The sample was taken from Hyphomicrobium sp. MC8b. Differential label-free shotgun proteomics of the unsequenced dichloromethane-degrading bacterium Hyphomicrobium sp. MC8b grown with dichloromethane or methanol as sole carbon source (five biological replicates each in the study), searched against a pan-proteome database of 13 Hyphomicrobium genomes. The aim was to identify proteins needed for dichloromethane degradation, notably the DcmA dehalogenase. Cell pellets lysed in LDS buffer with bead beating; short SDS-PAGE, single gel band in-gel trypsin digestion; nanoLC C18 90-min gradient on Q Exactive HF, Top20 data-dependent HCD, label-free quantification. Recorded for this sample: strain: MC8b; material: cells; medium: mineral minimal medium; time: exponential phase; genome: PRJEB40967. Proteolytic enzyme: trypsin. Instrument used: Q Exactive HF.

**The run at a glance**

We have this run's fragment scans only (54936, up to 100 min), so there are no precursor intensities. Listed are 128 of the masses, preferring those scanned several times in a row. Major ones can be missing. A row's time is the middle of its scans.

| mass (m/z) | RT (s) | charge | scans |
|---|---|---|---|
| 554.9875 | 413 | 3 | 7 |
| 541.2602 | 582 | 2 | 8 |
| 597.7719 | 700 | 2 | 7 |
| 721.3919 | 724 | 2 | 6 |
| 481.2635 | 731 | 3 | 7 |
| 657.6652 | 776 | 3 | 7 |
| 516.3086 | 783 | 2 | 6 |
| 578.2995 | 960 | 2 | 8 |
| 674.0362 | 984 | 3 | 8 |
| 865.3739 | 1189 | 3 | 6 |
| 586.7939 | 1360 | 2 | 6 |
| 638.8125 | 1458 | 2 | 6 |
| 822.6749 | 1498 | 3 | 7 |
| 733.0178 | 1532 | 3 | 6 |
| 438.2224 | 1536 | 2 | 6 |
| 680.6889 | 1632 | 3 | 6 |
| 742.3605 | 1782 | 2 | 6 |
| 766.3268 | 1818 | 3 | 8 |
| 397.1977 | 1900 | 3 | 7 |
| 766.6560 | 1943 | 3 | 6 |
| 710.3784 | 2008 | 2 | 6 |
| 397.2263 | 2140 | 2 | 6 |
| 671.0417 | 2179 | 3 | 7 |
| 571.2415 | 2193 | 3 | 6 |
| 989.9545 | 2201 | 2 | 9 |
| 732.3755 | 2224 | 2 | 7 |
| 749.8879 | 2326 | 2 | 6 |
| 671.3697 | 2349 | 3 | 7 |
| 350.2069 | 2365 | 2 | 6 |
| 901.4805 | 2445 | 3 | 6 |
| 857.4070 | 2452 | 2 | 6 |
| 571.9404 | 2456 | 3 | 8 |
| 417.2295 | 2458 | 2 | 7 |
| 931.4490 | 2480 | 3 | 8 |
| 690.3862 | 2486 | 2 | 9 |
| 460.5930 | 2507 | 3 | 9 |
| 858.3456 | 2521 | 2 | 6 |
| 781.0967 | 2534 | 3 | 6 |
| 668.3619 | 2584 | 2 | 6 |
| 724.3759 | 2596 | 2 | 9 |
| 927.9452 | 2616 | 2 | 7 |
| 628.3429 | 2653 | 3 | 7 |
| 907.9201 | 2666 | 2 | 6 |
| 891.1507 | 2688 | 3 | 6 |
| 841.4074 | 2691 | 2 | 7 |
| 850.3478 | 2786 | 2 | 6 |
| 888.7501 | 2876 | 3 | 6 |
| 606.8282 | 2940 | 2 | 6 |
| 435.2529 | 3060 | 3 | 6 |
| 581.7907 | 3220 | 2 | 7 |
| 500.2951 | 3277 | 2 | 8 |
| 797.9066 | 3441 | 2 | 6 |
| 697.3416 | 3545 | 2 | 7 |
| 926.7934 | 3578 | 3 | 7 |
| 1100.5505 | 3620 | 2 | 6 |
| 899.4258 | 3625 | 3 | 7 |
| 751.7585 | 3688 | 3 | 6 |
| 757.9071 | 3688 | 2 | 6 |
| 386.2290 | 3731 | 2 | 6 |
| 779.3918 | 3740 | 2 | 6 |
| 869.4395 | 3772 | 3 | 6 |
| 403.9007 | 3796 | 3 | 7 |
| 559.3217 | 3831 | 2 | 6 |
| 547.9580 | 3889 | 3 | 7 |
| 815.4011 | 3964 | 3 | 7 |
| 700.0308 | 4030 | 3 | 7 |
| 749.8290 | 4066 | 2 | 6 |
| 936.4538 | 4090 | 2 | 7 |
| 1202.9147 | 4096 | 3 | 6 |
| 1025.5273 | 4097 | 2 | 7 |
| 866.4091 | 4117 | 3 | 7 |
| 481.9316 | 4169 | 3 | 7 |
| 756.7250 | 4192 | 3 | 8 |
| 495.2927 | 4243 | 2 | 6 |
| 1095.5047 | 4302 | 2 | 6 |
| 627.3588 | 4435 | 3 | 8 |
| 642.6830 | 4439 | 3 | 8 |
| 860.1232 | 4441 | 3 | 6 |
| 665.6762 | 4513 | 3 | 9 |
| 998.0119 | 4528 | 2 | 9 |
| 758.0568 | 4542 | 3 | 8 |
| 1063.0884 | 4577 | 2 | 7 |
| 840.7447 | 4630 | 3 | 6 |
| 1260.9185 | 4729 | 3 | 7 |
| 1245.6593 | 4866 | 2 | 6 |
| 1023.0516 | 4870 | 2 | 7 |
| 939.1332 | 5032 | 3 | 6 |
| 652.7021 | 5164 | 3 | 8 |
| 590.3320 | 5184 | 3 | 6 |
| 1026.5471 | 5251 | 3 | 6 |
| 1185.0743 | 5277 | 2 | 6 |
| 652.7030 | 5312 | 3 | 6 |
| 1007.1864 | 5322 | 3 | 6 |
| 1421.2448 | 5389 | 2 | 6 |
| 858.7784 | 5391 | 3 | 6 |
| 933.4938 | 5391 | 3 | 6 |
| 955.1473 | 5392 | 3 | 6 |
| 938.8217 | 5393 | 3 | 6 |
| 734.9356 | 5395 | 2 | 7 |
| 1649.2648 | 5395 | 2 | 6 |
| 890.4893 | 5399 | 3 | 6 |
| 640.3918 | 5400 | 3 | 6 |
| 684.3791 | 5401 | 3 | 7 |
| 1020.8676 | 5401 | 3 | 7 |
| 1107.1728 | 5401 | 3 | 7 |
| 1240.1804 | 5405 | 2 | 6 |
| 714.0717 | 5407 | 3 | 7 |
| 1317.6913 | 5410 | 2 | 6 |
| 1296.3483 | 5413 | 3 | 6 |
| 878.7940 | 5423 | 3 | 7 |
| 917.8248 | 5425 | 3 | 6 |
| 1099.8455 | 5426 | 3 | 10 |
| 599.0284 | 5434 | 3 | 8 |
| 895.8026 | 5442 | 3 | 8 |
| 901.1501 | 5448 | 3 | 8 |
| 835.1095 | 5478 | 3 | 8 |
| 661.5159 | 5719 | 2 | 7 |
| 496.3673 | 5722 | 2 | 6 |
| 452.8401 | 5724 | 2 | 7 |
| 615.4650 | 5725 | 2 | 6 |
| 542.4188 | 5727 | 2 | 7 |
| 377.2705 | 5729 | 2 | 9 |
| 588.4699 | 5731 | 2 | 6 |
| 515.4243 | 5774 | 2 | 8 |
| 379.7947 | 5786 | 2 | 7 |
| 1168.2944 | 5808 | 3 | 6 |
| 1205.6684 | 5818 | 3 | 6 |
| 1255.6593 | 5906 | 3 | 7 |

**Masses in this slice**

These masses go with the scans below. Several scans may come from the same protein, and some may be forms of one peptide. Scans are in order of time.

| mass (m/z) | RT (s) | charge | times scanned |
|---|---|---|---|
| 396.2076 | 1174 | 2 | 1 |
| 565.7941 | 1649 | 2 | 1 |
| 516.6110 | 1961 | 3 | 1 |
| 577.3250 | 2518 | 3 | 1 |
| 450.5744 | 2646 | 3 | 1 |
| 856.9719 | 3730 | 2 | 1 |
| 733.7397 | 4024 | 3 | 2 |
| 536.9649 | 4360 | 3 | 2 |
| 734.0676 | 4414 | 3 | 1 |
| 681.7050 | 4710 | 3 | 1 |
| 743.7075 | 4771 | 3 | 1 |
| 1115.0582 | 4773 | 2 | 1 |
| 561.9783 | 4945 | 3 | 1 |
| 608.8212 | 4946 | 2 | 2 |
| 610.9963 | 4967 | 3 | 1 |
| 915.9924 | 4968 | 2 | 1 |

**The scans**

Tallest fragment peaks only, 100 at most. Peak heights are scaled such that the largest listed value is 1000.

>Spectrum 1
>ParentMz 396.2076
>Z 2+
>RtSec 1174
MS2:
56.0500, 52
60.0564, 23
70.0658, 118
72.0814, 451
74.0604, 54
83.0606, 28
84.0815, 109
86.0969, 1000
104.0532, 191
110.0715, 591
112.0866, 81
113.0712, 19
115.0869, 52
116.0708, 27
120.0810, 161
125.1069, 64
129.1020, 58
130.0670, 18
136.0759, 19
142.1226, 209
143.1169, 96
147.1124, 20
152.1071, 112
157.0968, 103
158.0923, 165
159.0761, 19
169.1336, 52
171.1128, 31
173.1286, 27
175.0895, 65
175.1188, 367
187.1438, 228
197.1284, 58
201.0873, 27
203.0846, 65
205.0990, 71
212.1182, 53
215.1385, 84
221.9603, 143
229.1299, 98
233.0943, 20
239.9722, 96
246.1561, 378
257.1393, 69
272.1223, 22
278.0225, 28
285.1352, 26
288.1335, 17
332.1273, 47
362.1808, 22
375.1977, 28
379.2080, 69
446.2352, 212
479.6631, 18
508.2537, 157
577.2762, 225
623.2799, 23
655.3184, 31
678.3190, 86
Candidate sequences:
#1 LTMAEAR	firm, 99%
Source protein: Glutamyl-tRNA(Gln) amidotransferase subunit A (gatA, A0A1I7N152, Hyphomicrobium facile)
Explained peaks:
175.1188 → y(1)
246.1561 → y(2)
375.1977 → y(3)
446.2352 → y(4)
577.2762 → y(5)
678.3190 → y(6)
215.1385 → b(2)
158.0923 → y(1)-NH3
229.1299 → y(2)-NH3
197.1284 → b(2)-H2O
187.1438 → a(2)
175.0895 → int MA-CO
201.0873 → int AE
203.0846 → int MA
205.0990 → int TM-CO
233.0943 → int TM
272.1223 → int AEA
332.1273 → int MAE
74.0604 → immonium T
86.0969 → immonium L/I
104.0532 → immonium M
112.0866 → immonium R-NH3

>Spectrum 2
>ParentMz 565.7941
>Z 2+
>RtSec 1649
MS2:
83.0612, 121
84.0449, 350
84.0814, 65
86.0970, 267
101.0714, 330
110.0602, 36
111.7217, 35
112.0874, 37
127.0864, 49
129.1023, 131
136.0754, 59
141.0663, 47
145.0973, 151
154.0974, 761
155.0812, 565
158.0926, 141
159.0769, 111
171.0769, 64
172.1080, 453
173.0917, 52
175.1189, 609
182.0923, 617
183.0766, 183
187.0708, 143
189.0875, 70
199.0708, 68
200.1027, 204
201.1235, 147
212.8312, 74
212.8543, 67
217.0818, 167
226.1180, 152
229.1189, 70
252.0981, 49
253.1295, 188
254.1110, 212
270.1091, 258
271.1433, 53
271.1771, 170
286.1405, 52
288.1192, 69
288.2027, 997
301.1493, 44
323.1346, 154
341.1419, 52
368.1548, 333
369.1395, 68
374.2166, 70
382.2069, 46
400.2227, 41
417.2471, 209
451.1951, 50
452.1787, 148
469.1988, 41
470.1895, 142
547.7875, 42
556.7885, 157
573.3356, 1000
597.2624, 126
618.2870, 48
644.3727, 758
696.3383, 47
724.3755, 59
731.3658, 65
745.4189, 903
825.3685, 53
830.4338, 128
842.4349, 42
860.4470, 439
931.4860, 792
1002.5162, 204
Candidate sequences:
#1 TAQVIEDAAGR	firm, 98%
Source protein: Glutamyl-tRNA(Gln) amidotransferase subunit A (gatA, A0A1I7N152, Hyphomicrobium facile)
Explained peaks:
175.1189 → y(1)
374.2166 → y(4)
618.2870 → y(6)
731.3658 → y(7)
830.4338 → y(8)
173.0917 → b(2)
301.1493 → b(3)
400.2227 → b(4)
158.0926 → y(1)-NH3
155.0812 → b(2)-H2O
382.2069 → b(4)-H2O
145.0973 → a(2)
556.7885 → p-H2O++
84.0449 → immonium E-H2O
86.0970 → immonium L/I
101.0714 → immonium Q
112.0874 → immonium R-NH3

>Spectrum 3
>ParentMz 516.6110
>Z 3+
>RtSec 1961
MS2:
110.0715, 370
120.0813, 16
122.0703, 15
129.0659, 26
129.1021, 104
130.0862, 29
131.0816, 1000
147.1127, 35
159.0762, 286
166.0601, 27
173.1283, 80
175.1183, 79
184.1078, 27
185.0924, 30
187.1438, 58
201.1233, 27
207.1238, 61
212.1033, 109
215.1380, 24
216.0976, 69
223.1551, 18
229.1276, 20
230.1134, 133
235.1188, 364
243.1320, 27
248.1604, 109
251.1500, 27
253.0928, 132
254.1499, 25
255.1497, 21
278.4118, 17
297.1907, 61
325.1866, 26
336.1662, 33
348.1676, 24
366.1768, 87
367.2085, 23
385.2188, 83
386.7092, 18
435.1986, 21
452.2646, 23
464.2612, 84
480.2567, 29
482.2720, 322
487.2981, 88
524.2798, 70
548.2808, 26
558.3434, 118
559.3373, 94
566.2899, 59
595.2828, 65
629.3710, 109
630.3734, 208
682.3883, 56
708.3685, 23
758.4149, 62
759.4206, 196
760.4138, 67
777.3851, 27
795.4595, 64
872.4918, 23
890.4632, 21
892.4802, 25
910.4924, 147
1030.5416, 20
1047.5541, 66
Candidate sequences:
#1 SAGATIHDISLPHTK	firm, 99%
Source protein: Glutamyl-tRNA(Gln) amidotransferase subunit A (gatA, A0A1I7N152, Hyphomicrobium facile)
Explained peaks:
147.1127 → y(1)
248.1604 → y(2)
385.2188 → y(3)
482.2720 → y(4)
682.3883 → y(6)
910.4924 → y(8)
1047.5541 → y(9)
524.2798 → y(9)++
159.0762 → b(2)
216.0976 → b(3)
129.1021 → y(1)-H2O
130.0862 → y(1)-NH3
367.2085 → y(3)-H2O
184.1078 → y(3)-H2O++
464.2612 → y(4)-H2O
892.4802 → y(8)-H2O
131.0816 → a(2)
129.0659 → int AG
173.1283 → int IS-CO
187.1438 → int TI-CO
201.1233 → int IS
207.1238 → int PH-CO
212.1033 → int GAT-H2O
215.1380 → int TI
223.1551 → int IH-CO
230.1134 → int GAT
235.1188 → int PH
251.1500 → int IH
253.0928 → int HD
336.1662 → int PHT
366.1768 → int IHD
110.0715 → immonium H

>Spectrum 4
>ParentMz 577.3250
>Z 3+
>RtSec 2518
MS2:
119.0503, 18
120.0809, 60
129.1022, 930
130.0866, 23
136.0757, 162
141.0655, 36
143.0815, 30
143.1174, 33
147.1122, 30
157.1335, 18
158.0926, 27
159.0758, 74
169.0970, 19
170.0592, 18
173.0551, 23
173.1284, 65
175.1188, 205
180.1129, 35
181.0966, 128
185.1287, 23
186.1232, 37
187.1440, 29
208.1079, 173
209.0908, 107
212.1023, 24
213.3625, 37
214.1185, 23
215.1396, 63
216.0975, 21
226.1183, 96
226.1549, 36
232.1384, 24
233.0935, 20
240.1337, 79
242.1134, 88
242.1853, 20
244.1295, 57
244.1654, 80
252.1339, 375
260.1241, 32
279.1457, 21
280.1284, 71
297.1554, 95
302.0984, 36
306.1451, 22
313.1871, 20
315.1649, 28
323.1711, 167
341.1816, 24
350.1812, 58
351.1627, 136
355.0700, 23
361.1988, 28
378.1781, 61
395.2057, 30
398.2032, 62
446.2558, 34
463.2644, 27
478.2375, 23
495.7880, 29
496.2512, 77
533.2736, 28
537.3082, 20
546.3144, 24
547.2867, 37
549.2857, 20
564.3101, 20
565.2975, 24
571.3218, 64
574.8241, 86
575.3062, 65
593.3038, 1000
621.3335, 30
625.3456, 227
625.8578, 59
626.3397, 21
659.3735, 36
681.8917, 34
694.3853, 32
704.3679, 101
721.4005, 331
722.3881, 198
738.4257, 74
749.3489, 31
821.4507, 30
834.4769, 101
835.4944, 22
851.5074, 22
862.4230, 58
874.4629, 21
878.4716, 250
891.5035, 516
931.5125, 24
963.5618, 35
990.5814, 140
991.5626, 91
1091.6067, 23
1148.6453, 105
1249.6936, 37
Candidate sequences:
#1 QPAALTGTVGIKPTYGR	firm, 99%
Source protein: Glutamyl-tRNA(Gln) amidotransferase subunit A (gatA, A0A1I7N152, Hyphomicrobium facile)
Explained peaks:
175.1188 → y(1)
232.1384 → y(2)
395.2057 → y(3)
496.2512 → y(4)
593.3038 → y(5)
721.4005 → y(6)
361.1988 → y(6)++
834.4769 → y(7)
891.5035 → y(8)
446.2558 → y(8)++
990.5814 → y(9)
495.7880 → y(9)++
1091.6067 → y(10)
546.3144 → y(10)++
1148.6453 → y(11)
574.8241 → y(11)++
1249.6936 → y(12)
625.3456 → y(12)++
681.8917 → y(13)++
226.1183 → b(2)
297.1554 → b(3)
158.0926 → y(1)-NH3
378.1781 → y(3)-NH3
478.2375 → y(4)-H2O
704.3679 → y(6)-NH3
874.4629 → y(8)-NH3
537.3082 → y(10)-H2O++
208.1079 → b(2)-H2O
209.0908 → b(2)-NH3
279.1457 → b(3)-H2O
280.1284 → b(3)-NH3
350.1812 → b(4)-H2O
351.1627 → b(4)-NH3
463.2644 → b(5)-H2O
564.3101 → b(6)-H2O
565.2975 → b(6)-NH3
621.3335 → b(7)-H2O
722.3881 → b(8)-H2O
821.4507 → b(9)-H2O
878.4716 → b(10)-H2O
991.5626 → b(11)-H2O
659.3735 → b(14)-H2O++
571.3218 → p-H2O+++
141.0655 → int TG-H2O
143.0815 → int AA
157.1335 → int AL-CO
159.0758 → int TG
169.0970 → int PA
185.1287 → int AL
187.1440 → int LT-CO
215.1396 → int LT
226.1549 → int KP
240.1337 → int PAA
242.1134 → int TGT-H2O
242.1853 → int IK
260.1241 → int TGT
315.1649 → int GTVG
136.0757 → immonium Y

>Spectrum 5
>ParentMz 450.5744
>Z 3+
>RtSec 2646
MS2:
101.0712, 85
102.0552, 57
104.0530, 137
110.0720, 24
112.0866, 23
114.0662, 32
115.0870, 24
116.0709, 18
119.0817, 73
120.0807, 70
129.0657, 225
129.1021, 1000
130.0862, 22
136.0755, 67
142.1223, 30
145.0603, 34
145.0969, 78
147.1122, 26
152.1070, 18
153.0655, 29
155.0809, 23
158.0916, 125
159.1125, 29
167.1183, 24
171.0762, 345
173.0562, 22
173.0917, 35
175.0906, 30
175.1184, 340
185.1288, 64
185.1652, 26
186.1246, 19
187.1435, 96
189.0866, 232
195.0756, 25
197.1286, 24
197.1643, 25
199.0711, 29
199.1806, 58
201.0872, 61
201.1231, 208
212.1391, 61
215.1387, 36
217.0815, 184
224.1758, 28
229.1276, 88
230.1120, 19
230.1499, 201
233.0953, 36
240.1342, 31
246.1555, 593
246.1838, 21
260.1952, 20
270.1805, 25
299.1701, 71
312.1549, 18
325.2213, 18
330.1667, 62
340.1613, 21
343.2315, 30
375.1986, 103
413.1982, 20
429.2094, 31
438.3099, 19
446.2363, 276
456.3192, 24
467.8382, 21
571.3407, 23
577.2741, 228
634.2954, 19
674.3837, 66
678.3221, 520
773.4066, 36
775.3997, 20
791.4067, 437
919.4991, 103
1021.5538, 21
Relative to scan 1, the neutral mass is about 558.30 Da heavier. The peaks in common include that scan's y(1), y(2), y(3), y(4), y(5) and y(6).
Candidate sequences:
#1 TDLTKLTMAEAR	firm, 99%
Source protein: Glutamyl-tRNA(Gln) amidotransferase subunit A (gatA, A0A1I7N152, Hyphomicrobium facile)
Explained peaks:
175.1184 → y(1)
246.1555 → y(2)
375.1986 → y(3)
446.2363 → y(4)
577.2741 → y(5)
678.3221 → y(6)
791.4067 → y(7)
919.4991 → y(8)
217.0815 → b(2)
330.1667 → b(3)
158.0916 → y(1)-NH3
229.1276 → y(2)-NH3
429.2094 → y(4)-NH3
199.0711 → b(2)-H2O
312.1549 → b(3)-H2O
413.1982 → b(4)-H2O
189.0866 → a(2)
173.0917 → int AE-CO
187.1435 → int LT-CO
197.1286 → int LT-H2O
201.0872 → int AE
212.1391 → int TK-H2O
215.1387 → int LT
230.1499 → int TK
233.0953 → int TM
325.2213 → int LTK-H2O
343.2315 → int LTK
456.3192 → int LTKL
102.0552 → immonium E
104.0530 → immonium M
112.0866 → immonium R-NH3

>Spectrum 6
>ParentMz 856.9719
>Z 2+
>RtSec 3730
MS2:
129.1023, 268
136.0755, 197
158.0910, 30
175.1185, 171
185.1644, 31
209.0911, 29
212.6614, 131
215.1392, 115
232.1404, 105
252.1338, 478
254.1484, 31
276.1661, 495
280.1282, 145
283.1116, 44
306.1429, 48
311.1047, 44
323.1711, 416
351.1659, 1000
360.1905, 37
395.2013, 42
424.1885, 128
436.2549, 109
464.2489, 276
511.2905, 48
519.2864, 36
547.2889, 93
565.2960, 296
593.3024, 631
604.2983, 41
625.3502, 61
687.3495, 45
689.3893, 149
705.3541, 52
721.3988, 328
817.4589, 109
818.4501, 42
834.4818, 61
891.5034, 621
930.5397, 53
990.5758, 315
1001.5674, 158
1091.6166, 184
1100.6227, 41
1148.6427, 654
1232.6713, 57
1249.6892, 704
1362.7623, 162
Against scan 4, the neutral mass is about 17.02 Da lighter. The peaks in common include scan 4's y(6), y(7), y(8), y(9), y(10), y(11), y(12) and y(12)++. Shifted by that mass: that scan's b(2) to 209.0911, b(3) to 280.1282.
Candidate sequences:
#1 (-17.03)-QPAALTGTVGIKPTYGR	firm, 99%
Source protein: Glutamyl-tRNA(Gln) amidotransferase subunit A (gatA, A0A1I7N152, Hyphomicrobium facile)
Explained peaks:
175.1185 → y(1)
232.1404 → y(2)
395.2013 → y(3)
593.3024 → y(5)
721.3988 → y(6)
834.4818 → y(7)
891.5034 → y(8)
990.5758 → y(9)
1091.6166 → y(10)
1148.6427 → y(11)
1249.6892 → y(12)
625.3502 → y(12)++
1362.7623 → y(13)
209.0911 → b(2)
280.1282 → b(3)
351.1659 → b(4)
464.2489 → b(5)
565.2960 → b(6)
158.0910 → y(1)-NH3
817.4589 → y(7)-NH3
1232.6713 → y(12)-NH3
547.2889 → b(6)-H2O
705.3541 → b(8)-H2O
252.1338 → a(3)
323.1711 → a(4)
436.2549 → a(5)
215.1392 → int LT
136.0755 → immonium Y

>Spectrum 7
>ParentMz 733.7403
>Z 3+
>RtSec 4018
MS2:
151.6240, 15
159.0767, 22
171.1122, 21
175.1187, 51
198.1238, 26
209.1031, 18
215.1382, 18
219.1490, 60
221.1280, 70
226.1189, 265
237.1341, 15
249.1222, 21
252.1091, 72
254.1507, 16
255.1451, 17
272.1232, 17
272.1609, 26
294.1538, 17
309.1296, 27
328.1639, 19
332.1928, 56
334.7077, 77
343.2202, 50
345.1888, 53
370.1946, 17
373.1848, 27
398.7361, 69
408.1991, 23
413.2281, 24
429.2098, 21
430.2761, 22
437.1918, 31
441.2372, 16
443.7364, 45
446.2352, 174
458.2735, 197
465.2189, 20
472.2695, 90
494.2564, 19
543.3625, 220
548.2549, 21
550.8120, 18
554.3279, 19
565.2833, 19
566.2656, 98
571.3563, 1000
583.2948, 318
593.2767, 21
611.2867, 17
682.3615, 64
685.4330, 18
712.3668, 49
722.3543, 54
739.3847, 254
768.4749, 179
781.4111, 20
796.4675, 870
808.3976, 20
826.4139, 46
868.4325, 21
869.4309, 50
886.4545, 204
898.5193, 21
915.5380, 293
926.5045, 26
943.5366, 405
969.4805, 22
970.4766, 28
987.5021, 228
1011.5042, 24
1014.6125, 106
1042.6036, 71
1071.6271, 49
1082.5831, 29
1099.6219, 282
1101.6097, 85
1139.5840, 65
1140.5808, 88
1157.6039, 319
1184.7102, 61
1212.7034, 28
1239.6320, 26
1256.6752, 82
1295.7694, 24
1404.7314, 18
Candidate sequences:
#1 RSTILPQFVGLTFGVHNGQK	firm, 99%
Source protein: Small ribosomal subunit protein uS19 (rpsS, A0A1I7ND53, Hyphomicrobium facile)
Explained peaks:
332.1928 → y(3)
446.2352 → y(4)
583.2948 → y(5)
682.3615 → y(6)
739.3847 → y(7)
370.1946 → y(7)++
886.4545 → y(8)
987.5021 → y(9)
494.2564 → y(9)++
1157.6039 → y(11)
1256.6752 → y(12)
345.1888 → b(3)
458.2735 → b(4)
571.3563 → b(5)
334.7077 → b(6)++
796.4675 → b(7)
398.7361 → b(7)++
943.5366 → b(8)
472.2695 → b(8)++
1042.6036 → b(9)
1099.6219 → b(10)
1212.7034 → b(11)
429.2098 → y(4)-NH3
566.2656 → y(5)-NH3
722.3543 → y(7)-NH3
869.4309 → y(8)-NH3
969.4805 → y(9)-H2O
970.4766 → y(9)-NH3
1139.5840 → y(11)-H2O
1140.5808 → y(11)-NH3
328.1639 → b(3)-NH3
221.1280 → b(4)-NH3++
554.3279 → b(5)-NH3
926.5045 → b(8)-NH3
430.2761 → a(4)
543.3625 → a(5)
768.4749 → a(7)
915.5380 → a(8)
1014.6125 → a(9)
1071.6271 → a(10)
1184.7102 → a(11)
171.1122 → int GL
198.1238 → int PQ-CO
215.1382 → int TI
226.1189 → int PQ
237.1341 → int VH
249.1222 → int TF
252.1091 → int HN
254.1507 → int GLT-H2O
272.1609 → int GLT
294.1538 → int GVH
309.1296 → int HNG
373.1848 → int PQF
408.1991 → int GVHN
437.1918 → int HNGQ

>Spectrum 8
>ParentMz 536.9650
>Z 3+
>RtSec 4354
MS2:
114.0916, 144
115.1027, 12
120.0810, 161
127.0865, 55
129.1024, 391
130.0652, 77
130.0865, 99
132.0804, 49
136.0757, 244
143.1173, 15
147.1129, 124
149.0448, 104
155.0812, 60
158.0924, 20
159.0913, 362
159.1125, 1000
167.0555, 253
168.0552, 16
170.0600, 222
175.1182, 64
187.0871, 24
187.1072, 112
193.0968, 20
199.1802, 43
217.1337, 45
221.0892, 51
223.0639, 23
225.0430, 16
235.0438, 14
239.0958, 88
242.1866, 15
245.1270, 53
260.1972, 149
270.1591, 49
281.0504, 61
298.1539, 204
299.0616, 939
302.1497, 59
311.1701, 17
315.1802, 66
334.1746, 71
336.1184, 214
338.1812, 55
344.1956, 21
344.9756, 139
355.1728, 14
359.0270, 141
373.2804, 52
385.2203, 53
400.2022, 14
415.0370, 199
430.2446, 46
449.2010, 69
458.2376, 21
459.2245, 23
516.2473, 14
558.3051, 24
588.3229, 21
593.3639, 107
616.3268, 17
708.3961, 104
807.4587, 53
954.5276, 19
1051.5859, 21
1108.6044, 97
Candidate sequences:
#1 SVWKGPFVDGYLLK	firm, 99%
Source protein: Small ribosomal subunit protein uS19 (rpsS, A0A1I7ND53, Hyphomicrobium facile)
Explained peaks:
147.1129 → y(1)
260.1972 → y(2)
373.2804 → y(3)
593.3639 → y(5)
708.3961 → y(6)
807.4587 → y(7)
954.5276 → y(8)
1051.5859 → y(9)
1108.6044 → y(10)
187.1072 → b(2)
558.3051 → b(5)
129.1024 → y(1)-H2O
130.0865 → y(1)-NH3
242.1866 → y(2)-H2O
355.1728 → b(3)-H2O
159.1125 → a(2)
302.1497 → int GPF
334.1746 → int GYL
336.1184 → int DGY
344.1956 → int PFV
430.2446 → int KGPF
449.2010 → int DGYL
459.2245 → int PFVD
516.2473 → int PFVDG
120.0810 → immonium F
136.0757 → immonium Y
159.0913 → immonium W

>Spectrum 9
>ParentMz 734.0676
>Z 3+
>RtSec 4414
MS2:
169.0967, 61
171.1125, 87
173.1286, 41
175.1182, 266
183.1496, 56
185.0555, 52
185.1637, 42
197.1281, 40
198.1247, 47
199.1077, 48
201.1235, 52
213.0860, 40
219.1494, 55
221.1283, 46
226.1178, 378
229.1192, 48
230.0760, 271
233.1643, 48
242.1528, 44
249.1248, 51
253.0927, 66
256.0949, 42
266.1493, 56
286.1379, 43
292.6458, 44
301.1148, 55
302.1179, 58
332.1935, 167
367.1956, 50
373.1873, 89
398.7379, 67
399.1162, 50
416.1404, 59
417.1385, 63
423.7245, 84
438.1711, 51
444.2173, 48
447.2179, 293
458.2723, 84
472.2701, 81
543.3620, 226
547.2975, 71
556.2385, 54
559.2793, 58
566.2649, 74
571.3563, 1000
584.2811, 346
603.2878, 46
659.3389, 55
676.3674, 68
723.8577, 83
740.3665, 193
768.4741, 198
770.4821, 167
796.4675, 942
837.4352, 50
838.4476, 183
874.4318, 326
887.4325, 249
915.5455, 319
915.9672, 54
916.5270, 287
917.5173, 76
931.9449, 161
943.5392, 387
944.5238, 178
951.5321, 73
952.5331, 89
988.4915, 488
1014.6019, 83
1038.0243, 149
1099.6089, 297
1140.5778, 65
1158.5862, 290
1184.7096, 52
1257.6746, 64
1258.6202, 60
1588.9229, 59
Against scan 7, this peptide measures about 0.98 Da heavier. Recurring here: that scan's b(4), b(5), b(7), b(7)++, b(8), b(8)++, b(10) and y(3). Shifted by that mass: that scan's y(4) to 447.2179, y(5) to 584.2811, y(7) to 740.3665, y(8) to 887.4325, y(9) to 988.4915.
Candidate sequences:
#1 RSTILPQFVGLTFGVHN(+0.98)GQK	firm, 98%
Source protein: Small ribosomal subunit protein uS19 (rpsS, A0A1I7ND53, Hyphomicrobium facile)
Explained peaks:
332.1935 → y(3)
447.2179 → y(4)
584.2811 → y(5)
292.6458 → y(5)++
740.3665 → y(7)
887.4325 → y(8)
444.2173 → y(8)++
988.4915 → y(9)
1158.5862 → y(11)
1257.6746 → y(12)
458.2723 → b(4)
571.3563 → b(5)
796.4675 → b(7)
398.7379 → b(7)++
943.5392 → b(8)
472.2701 → b(8)++
1099.6089 → b(10)
1140.5778 → y(11)-H2O
221.1283 → b(4)-NH3++
543.3620 → a(5)
768.4741 → a(7)
915.5455 → a(8)
171.1125 → int GL
198.1247 → int PQ-CO
226.1178 → int PQ
249.1248 → int TF
253.0927 → int HN(+0.98)
301.1148 → int N(+0.98)GQ
373.1873 → int PQF
438.1711 → int HN(+0.98)GQ

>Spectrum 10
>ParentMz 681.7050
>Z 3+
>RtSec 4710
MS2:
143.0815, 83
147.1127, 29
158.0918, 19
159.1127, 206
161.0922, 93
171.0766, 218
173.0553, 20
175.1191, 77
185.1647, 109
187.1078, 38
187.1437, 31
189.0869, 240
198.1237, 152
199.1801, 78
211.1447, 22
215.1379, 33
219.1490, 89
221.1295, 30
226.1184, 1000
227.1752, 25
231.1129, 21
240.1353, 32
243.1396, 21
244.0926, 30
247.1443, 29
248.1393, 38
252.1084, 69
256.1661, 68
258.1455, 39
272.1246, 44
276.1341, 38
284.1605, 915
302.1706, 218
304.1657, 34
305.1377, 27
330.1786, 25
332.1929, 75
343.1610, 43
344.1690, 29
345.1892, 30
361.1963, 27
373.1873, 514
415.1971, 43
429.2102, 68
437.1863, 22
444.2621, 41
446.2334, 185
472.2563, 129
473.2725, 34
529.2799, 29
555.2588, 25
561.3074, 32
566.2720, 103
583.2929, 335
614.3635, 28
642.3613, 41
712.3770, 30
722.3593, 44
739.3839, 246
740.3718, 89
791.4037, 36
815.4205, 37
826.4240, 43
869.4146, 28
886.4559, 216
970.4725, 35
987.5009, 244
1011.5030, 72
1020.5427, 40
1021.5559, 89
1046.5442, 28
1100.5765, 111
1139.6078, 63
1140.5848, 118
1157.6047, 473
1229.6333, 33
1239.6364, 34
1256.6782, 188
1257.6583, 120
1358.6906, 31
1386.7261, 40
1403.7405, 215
Against scan 7, the neutral mass is about 156.11 Da lighter. The peaks in common include scan 7's y(3), y(4), y(5), y(7), y(8), y(9), y(11) and y(12). Shifted by that mass: scan 7's b(3) to 189.0869 (b(2) here), b(4) to 302.1706 (b(3) here).
Candidate sequences:
#1 STILPQFVGLTFGVHNGQK	firm, 99%
Source protein: Small ribosomal subunit protein uS19 (rpsS, A0A1I7ND53, Hyphomicrobium facile)
Explained peaks:
147.1127 → y(1)
332.1929 → y(3)
446.2334 → y(4)
583.2929 → y(5)
739.3839 → y(7)
886.4559 → y(8)
987.5009 → y(9)
1100.5765 → y(10)
1157.6047 → y(11)
1256.6782 → y(12)
1403.7405 → y(13)
189.0869 → b(2)
302.1706 → b(3)
258.1455 → y(2)-NH3
429.2102 → y(4)-NH3
566.2720 → y(5)-NH3
722.3593 → y(7)-NH3
970.4725 → y(9)-NH3
1140.5848 → y(11)-NH3
1239.6364 → y(12)-NH3
1386.7261 → y(13)-NH3
171.0766 → b(2)-H2O
284.1605 → b(3)-H2O
161.0922 → a(2)
187.1437 → int TI-CO
198.1237 → int PQ-CO
199.1801 → int IL-CO
211.1447 → int LP
215.1379 → int TI
219.1490 → int FV-CO
226.1184 → int PQ
227.1752 → int IL
247.1443 → int FV
248.1393 → int QF-CO
252.1084 → int HN
276.1341 → int QF
304.1657 → int FVG
373.1873 → int PQF
437.1863 → int HNGQ
472.2563 → int PQFV
529.2799 → int PQFVG
642.3613 → int PQFVGL

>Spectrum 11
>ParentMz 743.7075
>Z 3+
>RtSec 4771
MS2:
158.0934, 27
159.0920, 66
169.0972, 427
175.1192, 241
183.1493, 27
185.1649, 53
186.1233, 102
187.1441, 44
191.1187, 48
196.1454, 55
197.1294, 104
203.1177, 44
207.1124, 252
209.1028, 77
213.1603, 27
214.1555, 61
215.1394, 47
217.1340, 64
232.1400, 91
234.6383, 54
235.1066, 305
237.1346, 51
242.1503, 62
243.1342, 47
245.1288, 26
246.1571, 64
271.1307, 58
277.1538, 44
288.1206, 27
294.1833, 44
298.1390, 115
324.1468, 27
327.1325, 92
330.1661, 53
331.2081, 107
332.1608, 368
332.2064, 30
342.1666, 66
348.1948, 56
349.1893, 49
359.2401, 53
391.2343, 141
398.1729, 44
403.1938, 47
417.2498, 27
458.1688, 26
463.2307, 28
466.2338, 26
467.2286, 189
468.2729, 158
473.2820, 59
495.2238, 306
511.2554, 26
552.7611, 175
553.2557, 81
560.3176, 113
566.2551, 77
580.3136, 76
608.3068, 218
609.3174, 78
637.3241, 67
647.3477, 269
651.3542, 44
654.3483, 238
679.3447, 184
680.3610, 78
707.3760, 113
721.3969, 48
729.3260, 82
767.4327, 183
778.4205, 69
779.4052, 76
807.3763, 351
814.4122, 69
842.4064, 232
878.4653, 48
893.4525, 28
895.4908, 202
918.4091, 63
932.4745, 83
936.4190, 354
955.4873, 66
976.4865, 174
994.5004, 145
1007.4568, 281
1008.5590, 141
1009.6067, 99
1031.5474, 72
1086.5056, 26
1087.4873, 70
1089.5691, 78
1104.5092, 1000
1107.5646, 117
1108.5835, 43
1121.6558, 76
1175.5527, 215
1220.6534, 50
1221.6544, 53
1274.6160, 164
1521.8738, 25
Candidate sequences:
#1 YALPAYYIVAPAEC(+57.02)SSNLAR	firm, 99%
Source protein: Glutamyl-tRNA(Gln) amidotransferase subunit A (gatA, A0A1I7N152, Hyphomicrobium facile)
Explained peaks:
175.1192 → y(1)
246.1571 → y(2)
359.2401 → y(3)
473.2820 → y(4)
560.3176 → y(5)
647.3477 → y(6)
807.3763 → y(7)
936.4190 → y(8)
1007.4568 → y(9)
1104.5092 → y(10)
552.7611 → y(10)++
1175.5527 → y(11)
1274.6160 → y(12)
235.1066 → b(2)
348.1948 → b(3)
679.3447 → b(6)
842.4064 → b(7)
955.4873 → b(8)
158.0934 → y(1)-NH3
918.4091 → y(8)-H2O
495.2238 → y(9)-H2O++
1086.5056 → y(10)-H2O
1087.4873 → y(10)-NH3
207.1124 → a(2)
651.3542 → a(6)
814.4122 → a(7)
169.0972 → int PA
185.1649 → int IV-CO
213.1603 → int IV
277.1538 → int YI
298.1390 → int PAE
327.1325 → int YY
332.1608 → int PAY
398.1729 → int AYY
458.1688 → int PAEC(+57.02)
511.2554 → int AYYI
608.3068 → int PAYYI
707.3760 → int PAYYIV
Further peaks fit a co-eluting peptide: ITDAVHAAGGTILLQLWHVGR (3+, m/z 743.42): b(2) 215.1394, y(2) 232.1400, b(3) 330.1661, y(3) 331.2081, y(5) 654.3483, y(6) 767.4327, b(8) 779.4052, b(10) 893.4525, y(7) 895.4908, b(11) 994.5004, y(9) 1121.6558

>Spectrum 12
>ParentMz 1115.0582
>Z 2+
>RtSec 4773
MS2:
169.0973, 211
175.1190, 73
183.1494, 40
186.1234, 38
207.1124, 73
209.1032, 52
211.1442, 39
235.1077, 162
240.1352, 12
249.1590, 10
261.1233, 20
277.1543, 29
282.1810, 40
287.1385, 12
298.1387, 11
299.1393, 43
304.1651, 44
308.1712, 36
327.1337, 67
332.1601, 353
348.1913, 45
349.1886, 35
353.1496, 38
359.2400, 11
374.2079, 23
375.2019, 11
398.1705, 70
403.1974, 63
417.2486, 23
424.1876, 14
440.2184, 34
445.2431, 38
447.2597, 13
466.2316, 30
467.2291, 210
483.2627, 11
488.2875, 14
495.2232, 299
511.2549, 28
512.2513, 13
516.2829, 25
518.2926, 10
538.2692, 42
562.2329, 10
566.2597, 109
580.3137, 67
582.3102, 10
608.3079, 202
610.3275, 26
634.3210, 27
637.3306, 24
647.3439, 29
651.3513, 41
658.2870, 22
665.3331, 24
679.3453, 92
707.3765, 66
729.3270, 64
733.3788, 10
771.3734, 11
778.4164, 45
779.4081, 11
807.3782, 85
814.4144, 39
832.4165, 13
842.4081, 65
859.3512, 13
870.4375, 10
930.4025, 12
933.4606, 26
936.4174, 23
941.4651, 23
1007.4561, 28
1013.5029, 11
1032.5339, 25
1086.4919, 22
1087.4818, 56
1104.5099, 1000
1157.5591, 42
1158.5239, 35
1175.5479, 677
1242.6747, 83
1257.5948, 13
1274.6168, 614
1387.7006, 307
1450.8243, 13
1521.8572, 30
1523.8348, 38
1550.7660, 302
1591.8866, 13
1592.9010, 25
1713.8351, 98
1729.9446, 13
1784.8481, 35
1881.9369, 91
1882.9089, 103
The same neutral mass as scan 11, in a different charge state and at about the same time. The peaks in common include that scan's y(3), y(6), y(7), y(8), y(9), y(10), y(11) and y(12).
Candidate sequences:
#1 YALPAYYIVAPAEC(+57.02)SSNLAR	firm, 99%
Source protein: Glutamyl-tRNA(Gln) amidotransferase subunit A (gatA, A0A1I7N152, Hyphomicrobium facile)
Explained peaks:
175.1190 → y(1)
359.2400 → y(3)
647.3439 → y(6)
807.3782 → y(7)
936.4174 → y(8)
1007.4561 → y(9)
1104.5099 → y(10)
1175.5479 → y(11)
1274.6168 → y(12)
1387.7006 → y(13)
1550.7660 → y(14)
1713.8351 → y(15)
1784.8481 → y(16)
941.4651 → y(17)++
235.1077 → b(2)
348.1913 → b(3)
445.2431 → b(4)
516.2829 → b(5)
679.3453 → b(6)
842.4081 → b(7)
1086.4919 → y(10)-H2O
1087.4818 → y(10)-NH3
1158.5239 → y(11)-NH3
1257.5948 → y(12)-NH3
207.1124 → a(2)
417.2486 → a(4)
488.2875 → a(5)
651.3513 → a(6)
814.4144 → a(7)
169.0973 → int PA
183.1494 → int LP-CO
211.1442 → int LP
240.1352 → int APA
249.1590 → int YI-CO
277.1543 → int YI
282.1810 → int ALP
298.1387 → int PAE
299.1393 → int YY-CO
327.1337 → int YY
332.1601 → int PAY
398.1705 → int AYY
440.2184 → int YYI
447.2597 → int YIVA
495.2232 → int PAYY
511.2549 → int AYYI
608.3079 → int PAYYI
707.3765 → int PAYYIV

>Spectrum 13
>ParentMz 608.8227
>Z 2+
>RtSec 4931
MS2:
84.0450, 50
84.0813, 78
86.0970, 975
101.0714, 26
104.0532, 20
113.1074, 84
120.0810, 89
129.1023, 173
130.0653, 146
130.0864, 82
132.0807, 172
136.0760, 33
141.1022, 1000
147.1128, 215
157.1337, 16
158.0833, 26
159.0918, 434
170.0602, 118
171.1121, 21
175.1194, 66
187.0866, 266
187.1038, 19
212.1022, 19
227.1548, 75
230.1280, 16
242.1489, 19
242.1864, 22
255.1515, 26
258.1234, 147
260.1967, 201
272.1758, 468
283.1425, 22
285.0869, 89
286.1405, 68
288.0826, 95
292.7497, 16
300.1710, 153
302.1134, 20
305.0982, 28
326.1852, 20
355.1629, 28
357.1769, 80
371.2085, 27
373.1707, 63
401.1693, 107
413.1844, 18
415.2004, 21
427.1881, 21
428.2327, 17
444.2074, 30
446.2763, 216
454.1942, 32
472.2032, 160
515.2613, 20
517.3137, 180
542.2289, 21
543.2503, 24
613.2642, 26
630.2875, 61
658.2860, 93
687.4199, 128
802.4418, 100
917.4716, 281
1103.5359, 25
Candidate sequences:
#1 LWDDGIAWLK	firm, 99%
Source protein: Glutamyl-tRNA(Gln) amidotransferase subunit A (gatA, A0A1I7N152, Hyphomicrobium facile)
Explained peaks:
147.1128 → y(1)
260.1967 → y(2)
446.2763 → y(3)
517.3137 → y(4)
687.4199 → y(6)
802.4418 → y(7)
917.4716 → y(8)
300.1710 → b(2)
415.2004 → b(3)
129.1023 → y(1)-H2O
130.0864 → y(1)-NH3
242.1864 → y(2)-H2O
272.1758 → a(2)
171.1121 → int GI
230.1280 → int AW-CO
242.1489 → int GIA
258.1234 → int AW
286.1405 → int DGI
288.0826 → int DDG
302.1134 → int WD
357.1769 → int DGIA
371.2085 → int IAW
401.1693 → int DDGI
428.2327 → int GIAW
84.0813 → immonium K-NH3
86.0970 → immonium L/I
159.0918 → immonium W

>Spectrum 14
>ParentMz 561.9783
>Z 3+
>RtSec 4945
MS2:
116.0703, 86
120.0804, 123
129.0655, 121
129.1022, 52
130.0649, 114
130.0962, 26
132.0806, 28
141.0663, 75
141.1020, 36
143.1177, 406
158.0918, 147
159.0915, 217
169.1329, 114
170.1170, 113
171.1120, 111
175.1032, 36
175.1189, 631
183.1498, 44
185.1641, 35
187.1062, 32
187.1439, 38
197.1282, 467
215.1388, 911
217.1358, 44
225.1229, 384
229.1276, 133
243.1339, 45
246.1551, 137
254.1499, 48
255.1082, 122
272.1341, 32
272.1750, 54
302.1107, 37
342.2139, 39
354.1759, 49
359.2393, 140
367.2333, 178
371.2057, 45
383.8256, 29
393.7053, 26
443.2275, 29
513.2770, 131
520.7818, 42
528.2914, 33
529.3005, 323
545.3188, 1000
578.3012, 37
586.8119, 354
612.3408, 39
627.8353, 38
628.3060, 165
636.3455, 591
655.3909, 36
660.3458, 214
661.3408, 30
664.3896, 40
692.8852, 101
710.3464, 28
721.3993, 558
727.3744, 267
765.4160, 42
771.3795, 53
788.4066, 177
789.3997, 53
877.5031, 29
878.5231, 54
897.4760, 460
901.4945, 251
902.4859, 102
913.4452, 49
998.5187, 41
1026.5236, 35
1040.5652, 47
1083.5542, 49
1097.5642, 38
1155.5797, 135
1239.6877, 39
Candidate sequences: not identified

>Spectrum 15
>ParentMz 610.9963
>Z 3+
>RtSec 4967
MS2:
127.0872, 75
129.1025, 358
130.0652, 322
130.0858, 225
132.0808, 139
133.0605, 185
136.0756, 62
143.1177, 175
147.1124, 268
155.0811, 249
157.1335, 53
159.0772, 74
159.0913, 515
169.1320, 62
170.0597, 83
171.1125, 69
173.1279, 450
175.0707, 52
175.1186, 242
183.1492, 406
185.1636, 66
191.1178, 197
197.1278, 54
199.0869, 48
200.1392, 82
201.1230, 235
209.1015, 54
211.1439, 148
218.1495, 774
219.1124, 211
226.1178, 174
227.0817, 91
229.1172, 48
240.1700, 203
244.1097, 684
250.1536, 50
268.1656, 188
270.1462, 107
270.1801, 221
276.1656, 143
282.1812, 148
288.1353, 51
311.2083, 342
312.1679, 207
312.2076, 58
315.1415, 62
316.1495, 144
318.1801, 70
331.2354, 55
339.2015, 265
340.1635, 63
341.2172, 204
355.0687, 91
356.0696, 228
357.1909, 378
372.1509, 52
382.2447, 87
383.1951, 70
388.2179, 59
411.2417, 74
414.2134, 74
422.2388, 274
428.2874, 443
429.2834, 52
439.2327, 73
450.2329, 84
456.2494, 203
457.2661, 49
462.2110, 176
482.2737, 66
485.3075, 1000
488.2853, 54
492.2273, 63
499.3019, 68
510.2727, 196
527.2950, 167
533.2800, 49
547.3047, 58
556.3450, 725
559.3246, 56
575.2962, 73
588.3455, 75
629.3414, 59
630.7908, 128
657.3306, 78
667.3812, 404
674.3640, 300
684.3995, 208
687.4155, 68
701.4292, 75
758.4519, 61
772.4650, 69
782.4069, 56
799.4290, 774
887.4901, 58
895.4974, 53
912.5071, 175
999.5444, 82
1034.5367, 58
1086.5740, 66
Candidate sequences:
#1 WGIVAFASSLDQAGPIAK	firm, 99%
Source protein: a variant or close relative of Glutamyl-tRNA(Gln) amidotransferase subunit A (gatA, A0A1I7N152, Hyphomicrobium facile)
Explained peaks:
147.1124 → y(1)
218.1495 → y(2)
331.2354 → y(3)
428.2874 → y(4)
485.3075 → y(5)
556.3450 → y(6)
684.3995 → y(7)
799.4290 → y(8)
912.5071 → y(9)
999.5444 → y(10)
1086.5740 → y(11)
244.1097 → b(2)
357.1909 → b(3)
527.2950 → b(5)
674.3640 → b(6)
129.1025 → y(1)-H2O
130.0858 → y(1)-NH3
200.1392 → y(2)-H2O
201.1230 → y(2)-NH3
667.3812 → y(7)-NH3
782.4069 → y(8)-NH3
895.4974 → y(9)-NH3
499.3019 → a(5)
127.0872 → int GP-CO
143.1177 → int GI-CO
155.0811 → int GP
159.0772 → int AS
171.1125 → int GI
175.0707 → int SS
183.1492 → int PI-CO
191.1178 → int AF-CO
211.1439 → int PI
219.1124 → int AF
226.1178 → int AGP
229.1172 → int LD
268.1656 → int GPI
270.1801 → int GIV
282.1812 → int PIA
316.1495 → int SLD
318.1801 → int VAF
339.2015 → int AGPI
341.2172 → int GIVA
372.1509 → int DQAG
159.0913 → immonium W

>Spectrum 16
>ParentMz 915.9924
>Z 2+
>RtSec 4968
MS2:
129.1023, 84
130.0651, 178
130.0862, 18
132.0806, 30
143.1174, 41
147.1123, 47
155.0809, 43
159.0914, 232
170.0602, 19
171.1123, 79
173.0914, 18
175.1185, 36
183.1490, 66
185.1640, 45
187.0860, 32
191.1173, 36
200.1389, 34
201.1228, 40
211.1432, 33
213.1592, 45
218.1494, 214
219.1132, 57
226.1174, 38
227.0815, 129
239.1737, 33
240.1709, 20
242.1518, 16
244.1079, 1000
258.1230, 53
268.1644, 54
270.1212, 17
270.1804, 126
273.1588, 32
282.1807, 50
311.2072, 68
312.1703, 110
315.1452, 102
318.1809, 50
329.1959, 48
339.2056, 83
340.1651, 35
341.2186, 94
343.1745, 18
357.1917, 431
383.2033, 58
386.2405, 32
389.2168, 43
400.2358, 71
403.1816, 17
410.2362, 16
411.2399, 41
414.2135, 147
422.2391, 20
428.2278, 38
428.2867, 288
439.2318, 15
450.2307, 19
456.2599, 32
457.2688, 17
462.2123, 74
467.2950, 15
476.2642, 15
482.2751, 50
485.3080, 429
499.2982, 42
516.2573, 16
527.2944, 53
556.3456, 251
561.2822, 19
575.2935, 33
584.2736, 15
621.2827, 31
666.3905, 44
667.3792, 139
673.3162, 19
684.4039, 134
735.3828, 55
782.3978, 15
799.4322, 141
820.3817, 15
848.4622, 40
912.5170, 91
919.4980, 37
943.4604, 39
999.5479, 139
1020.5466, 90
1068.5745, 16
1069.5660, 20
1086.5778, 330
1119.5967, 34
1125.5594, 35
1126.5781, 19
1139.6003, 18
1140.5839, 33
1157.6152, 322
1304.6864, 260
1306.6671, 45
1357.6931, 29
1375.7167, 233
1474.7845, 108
The same neutral mass as scan 15, at another charge and at about the same time. Recurring here: that scan's y(4), y(5), y(6), y(7), y(8), y(9), y(10) and y(11).
Candidate sequences:
#1 WGIVAFASSLDQAGPIAK	firm, 99%
Source protein: a variant or close relative of Glutamyl-tRNA(Gln) amidotransferase subunit A (gatA, A0A1I7N152, Hyphomicrobium facile)
Explained peaks:
147.1123 → y(1)
218.1494 → y(2)
428.2867 → y(4)
485.3080 → y(5)
556.3456 → y(6)
684.4039 → y(7)
799.4322 → y(8)
912.5170 → y(9)
999.5479 → y(10)
1086.5778 → y(11)
1157.6152 → y(12)
1304.6864 → y(13)
1375.7167 → y(14)
1474.7845 → y(15)
244.1079 → b(2)
357.1917 → b(3)
456.2599 → b(4)
527.2944 → b(5)
129.1023 → y(1)-H2O
130.0862 → y(1)-NH3
200.1389 → y(2)-H2O
201.1228 → y(2)-NH3
667.3792 → y(7)-NH3
782.3978 → y(8)-NH3
1068.5745 → y(11)-H2O
1139.6003 → y(12)-H2O
1140.5839 → y(12)-NH3
329.1959 → a(3)
143.1174 → int GI-CO
155.0809 → int GP
171.1123 → int GI
183.1490 → int PI-CO
185.1640 → int IV-CO
191.1173 → int AF-CO
211.1432 → int PI
213.1592 → int IV
219.1132 → int AF
226.1174 → int AGP
268.1644 → int GPI
270.1804 → int GIV
282.1807 → int PIA
318.1809 → int VAF
341.2186 → int GIVA
389.2168 → int VAFA
403.1816 → int SSLD
159.0914 → immonium W

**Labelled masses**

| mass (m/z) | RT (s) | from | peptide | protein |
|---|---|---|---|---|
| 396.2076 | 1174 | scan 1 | LTMAEAR | gatA |
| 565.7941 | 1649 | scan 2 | TAQVIEDAAGR | gatA |
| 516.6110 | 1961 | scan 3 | SAGATIHDISLPHTK | gatA |
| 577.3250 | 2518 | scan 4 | QPAALTGTVGIKPTYGR | gatA |
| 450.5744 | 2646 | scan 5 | TDLTKLTMAEAR | gatA |
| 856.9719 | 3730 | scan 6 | (-17.03)-QPAALTGTVGIKPTYGR | gatA |
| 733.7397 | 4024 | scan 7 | RSTILPQFVGLTFGVHNGQK | rpsS |
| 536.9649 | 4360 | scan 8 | SVWKGPFVDGYLLK | rpsS |
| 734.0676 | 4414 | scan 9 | RSTILPQFVGLTFGVHN(+0.98)GQK | rpsS |
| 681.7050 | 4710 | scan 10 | STILPQFVGLTFGVHNGQK | rpsS |
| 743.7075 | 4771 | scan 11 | YALPAYYIVAPAEC(+57.02)SSNLAR | gatA |
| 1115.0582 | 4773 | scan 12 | YALPAYYIVAPAEC(+57.02)SSNLAR | gatA |
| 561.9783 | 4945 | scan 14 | unassigned | - |
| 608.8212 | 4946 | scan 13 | LWDDGIAWLK | gatA |
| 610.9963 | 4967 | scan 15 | WGIVAFASSLDQAGPIAK | a variant or close relative of gatA |
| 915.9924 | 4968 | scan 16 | WGIVAFASSLDQAGPIAK | a variant or close relative of gatA |

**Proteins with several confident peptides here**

- Scans 1, 2, 3, 4, 5, 6, 11, 12, 13, 15 and 16: 8 peptides of Glutamyl-tRNA(Gln) amidotransferase subunit A (gatA, A0A1I7N152, Hyphomicrobium facile) or of its close relatives.
- Scans 7, 8, 9 and 10: 3 peptides of Small ribosomal subunit protein uS19 (rpsS, A0A1I7ND53, Hyphomicrobium facile). These scans cover residues 4-17 and 37-56 of its 92 residues.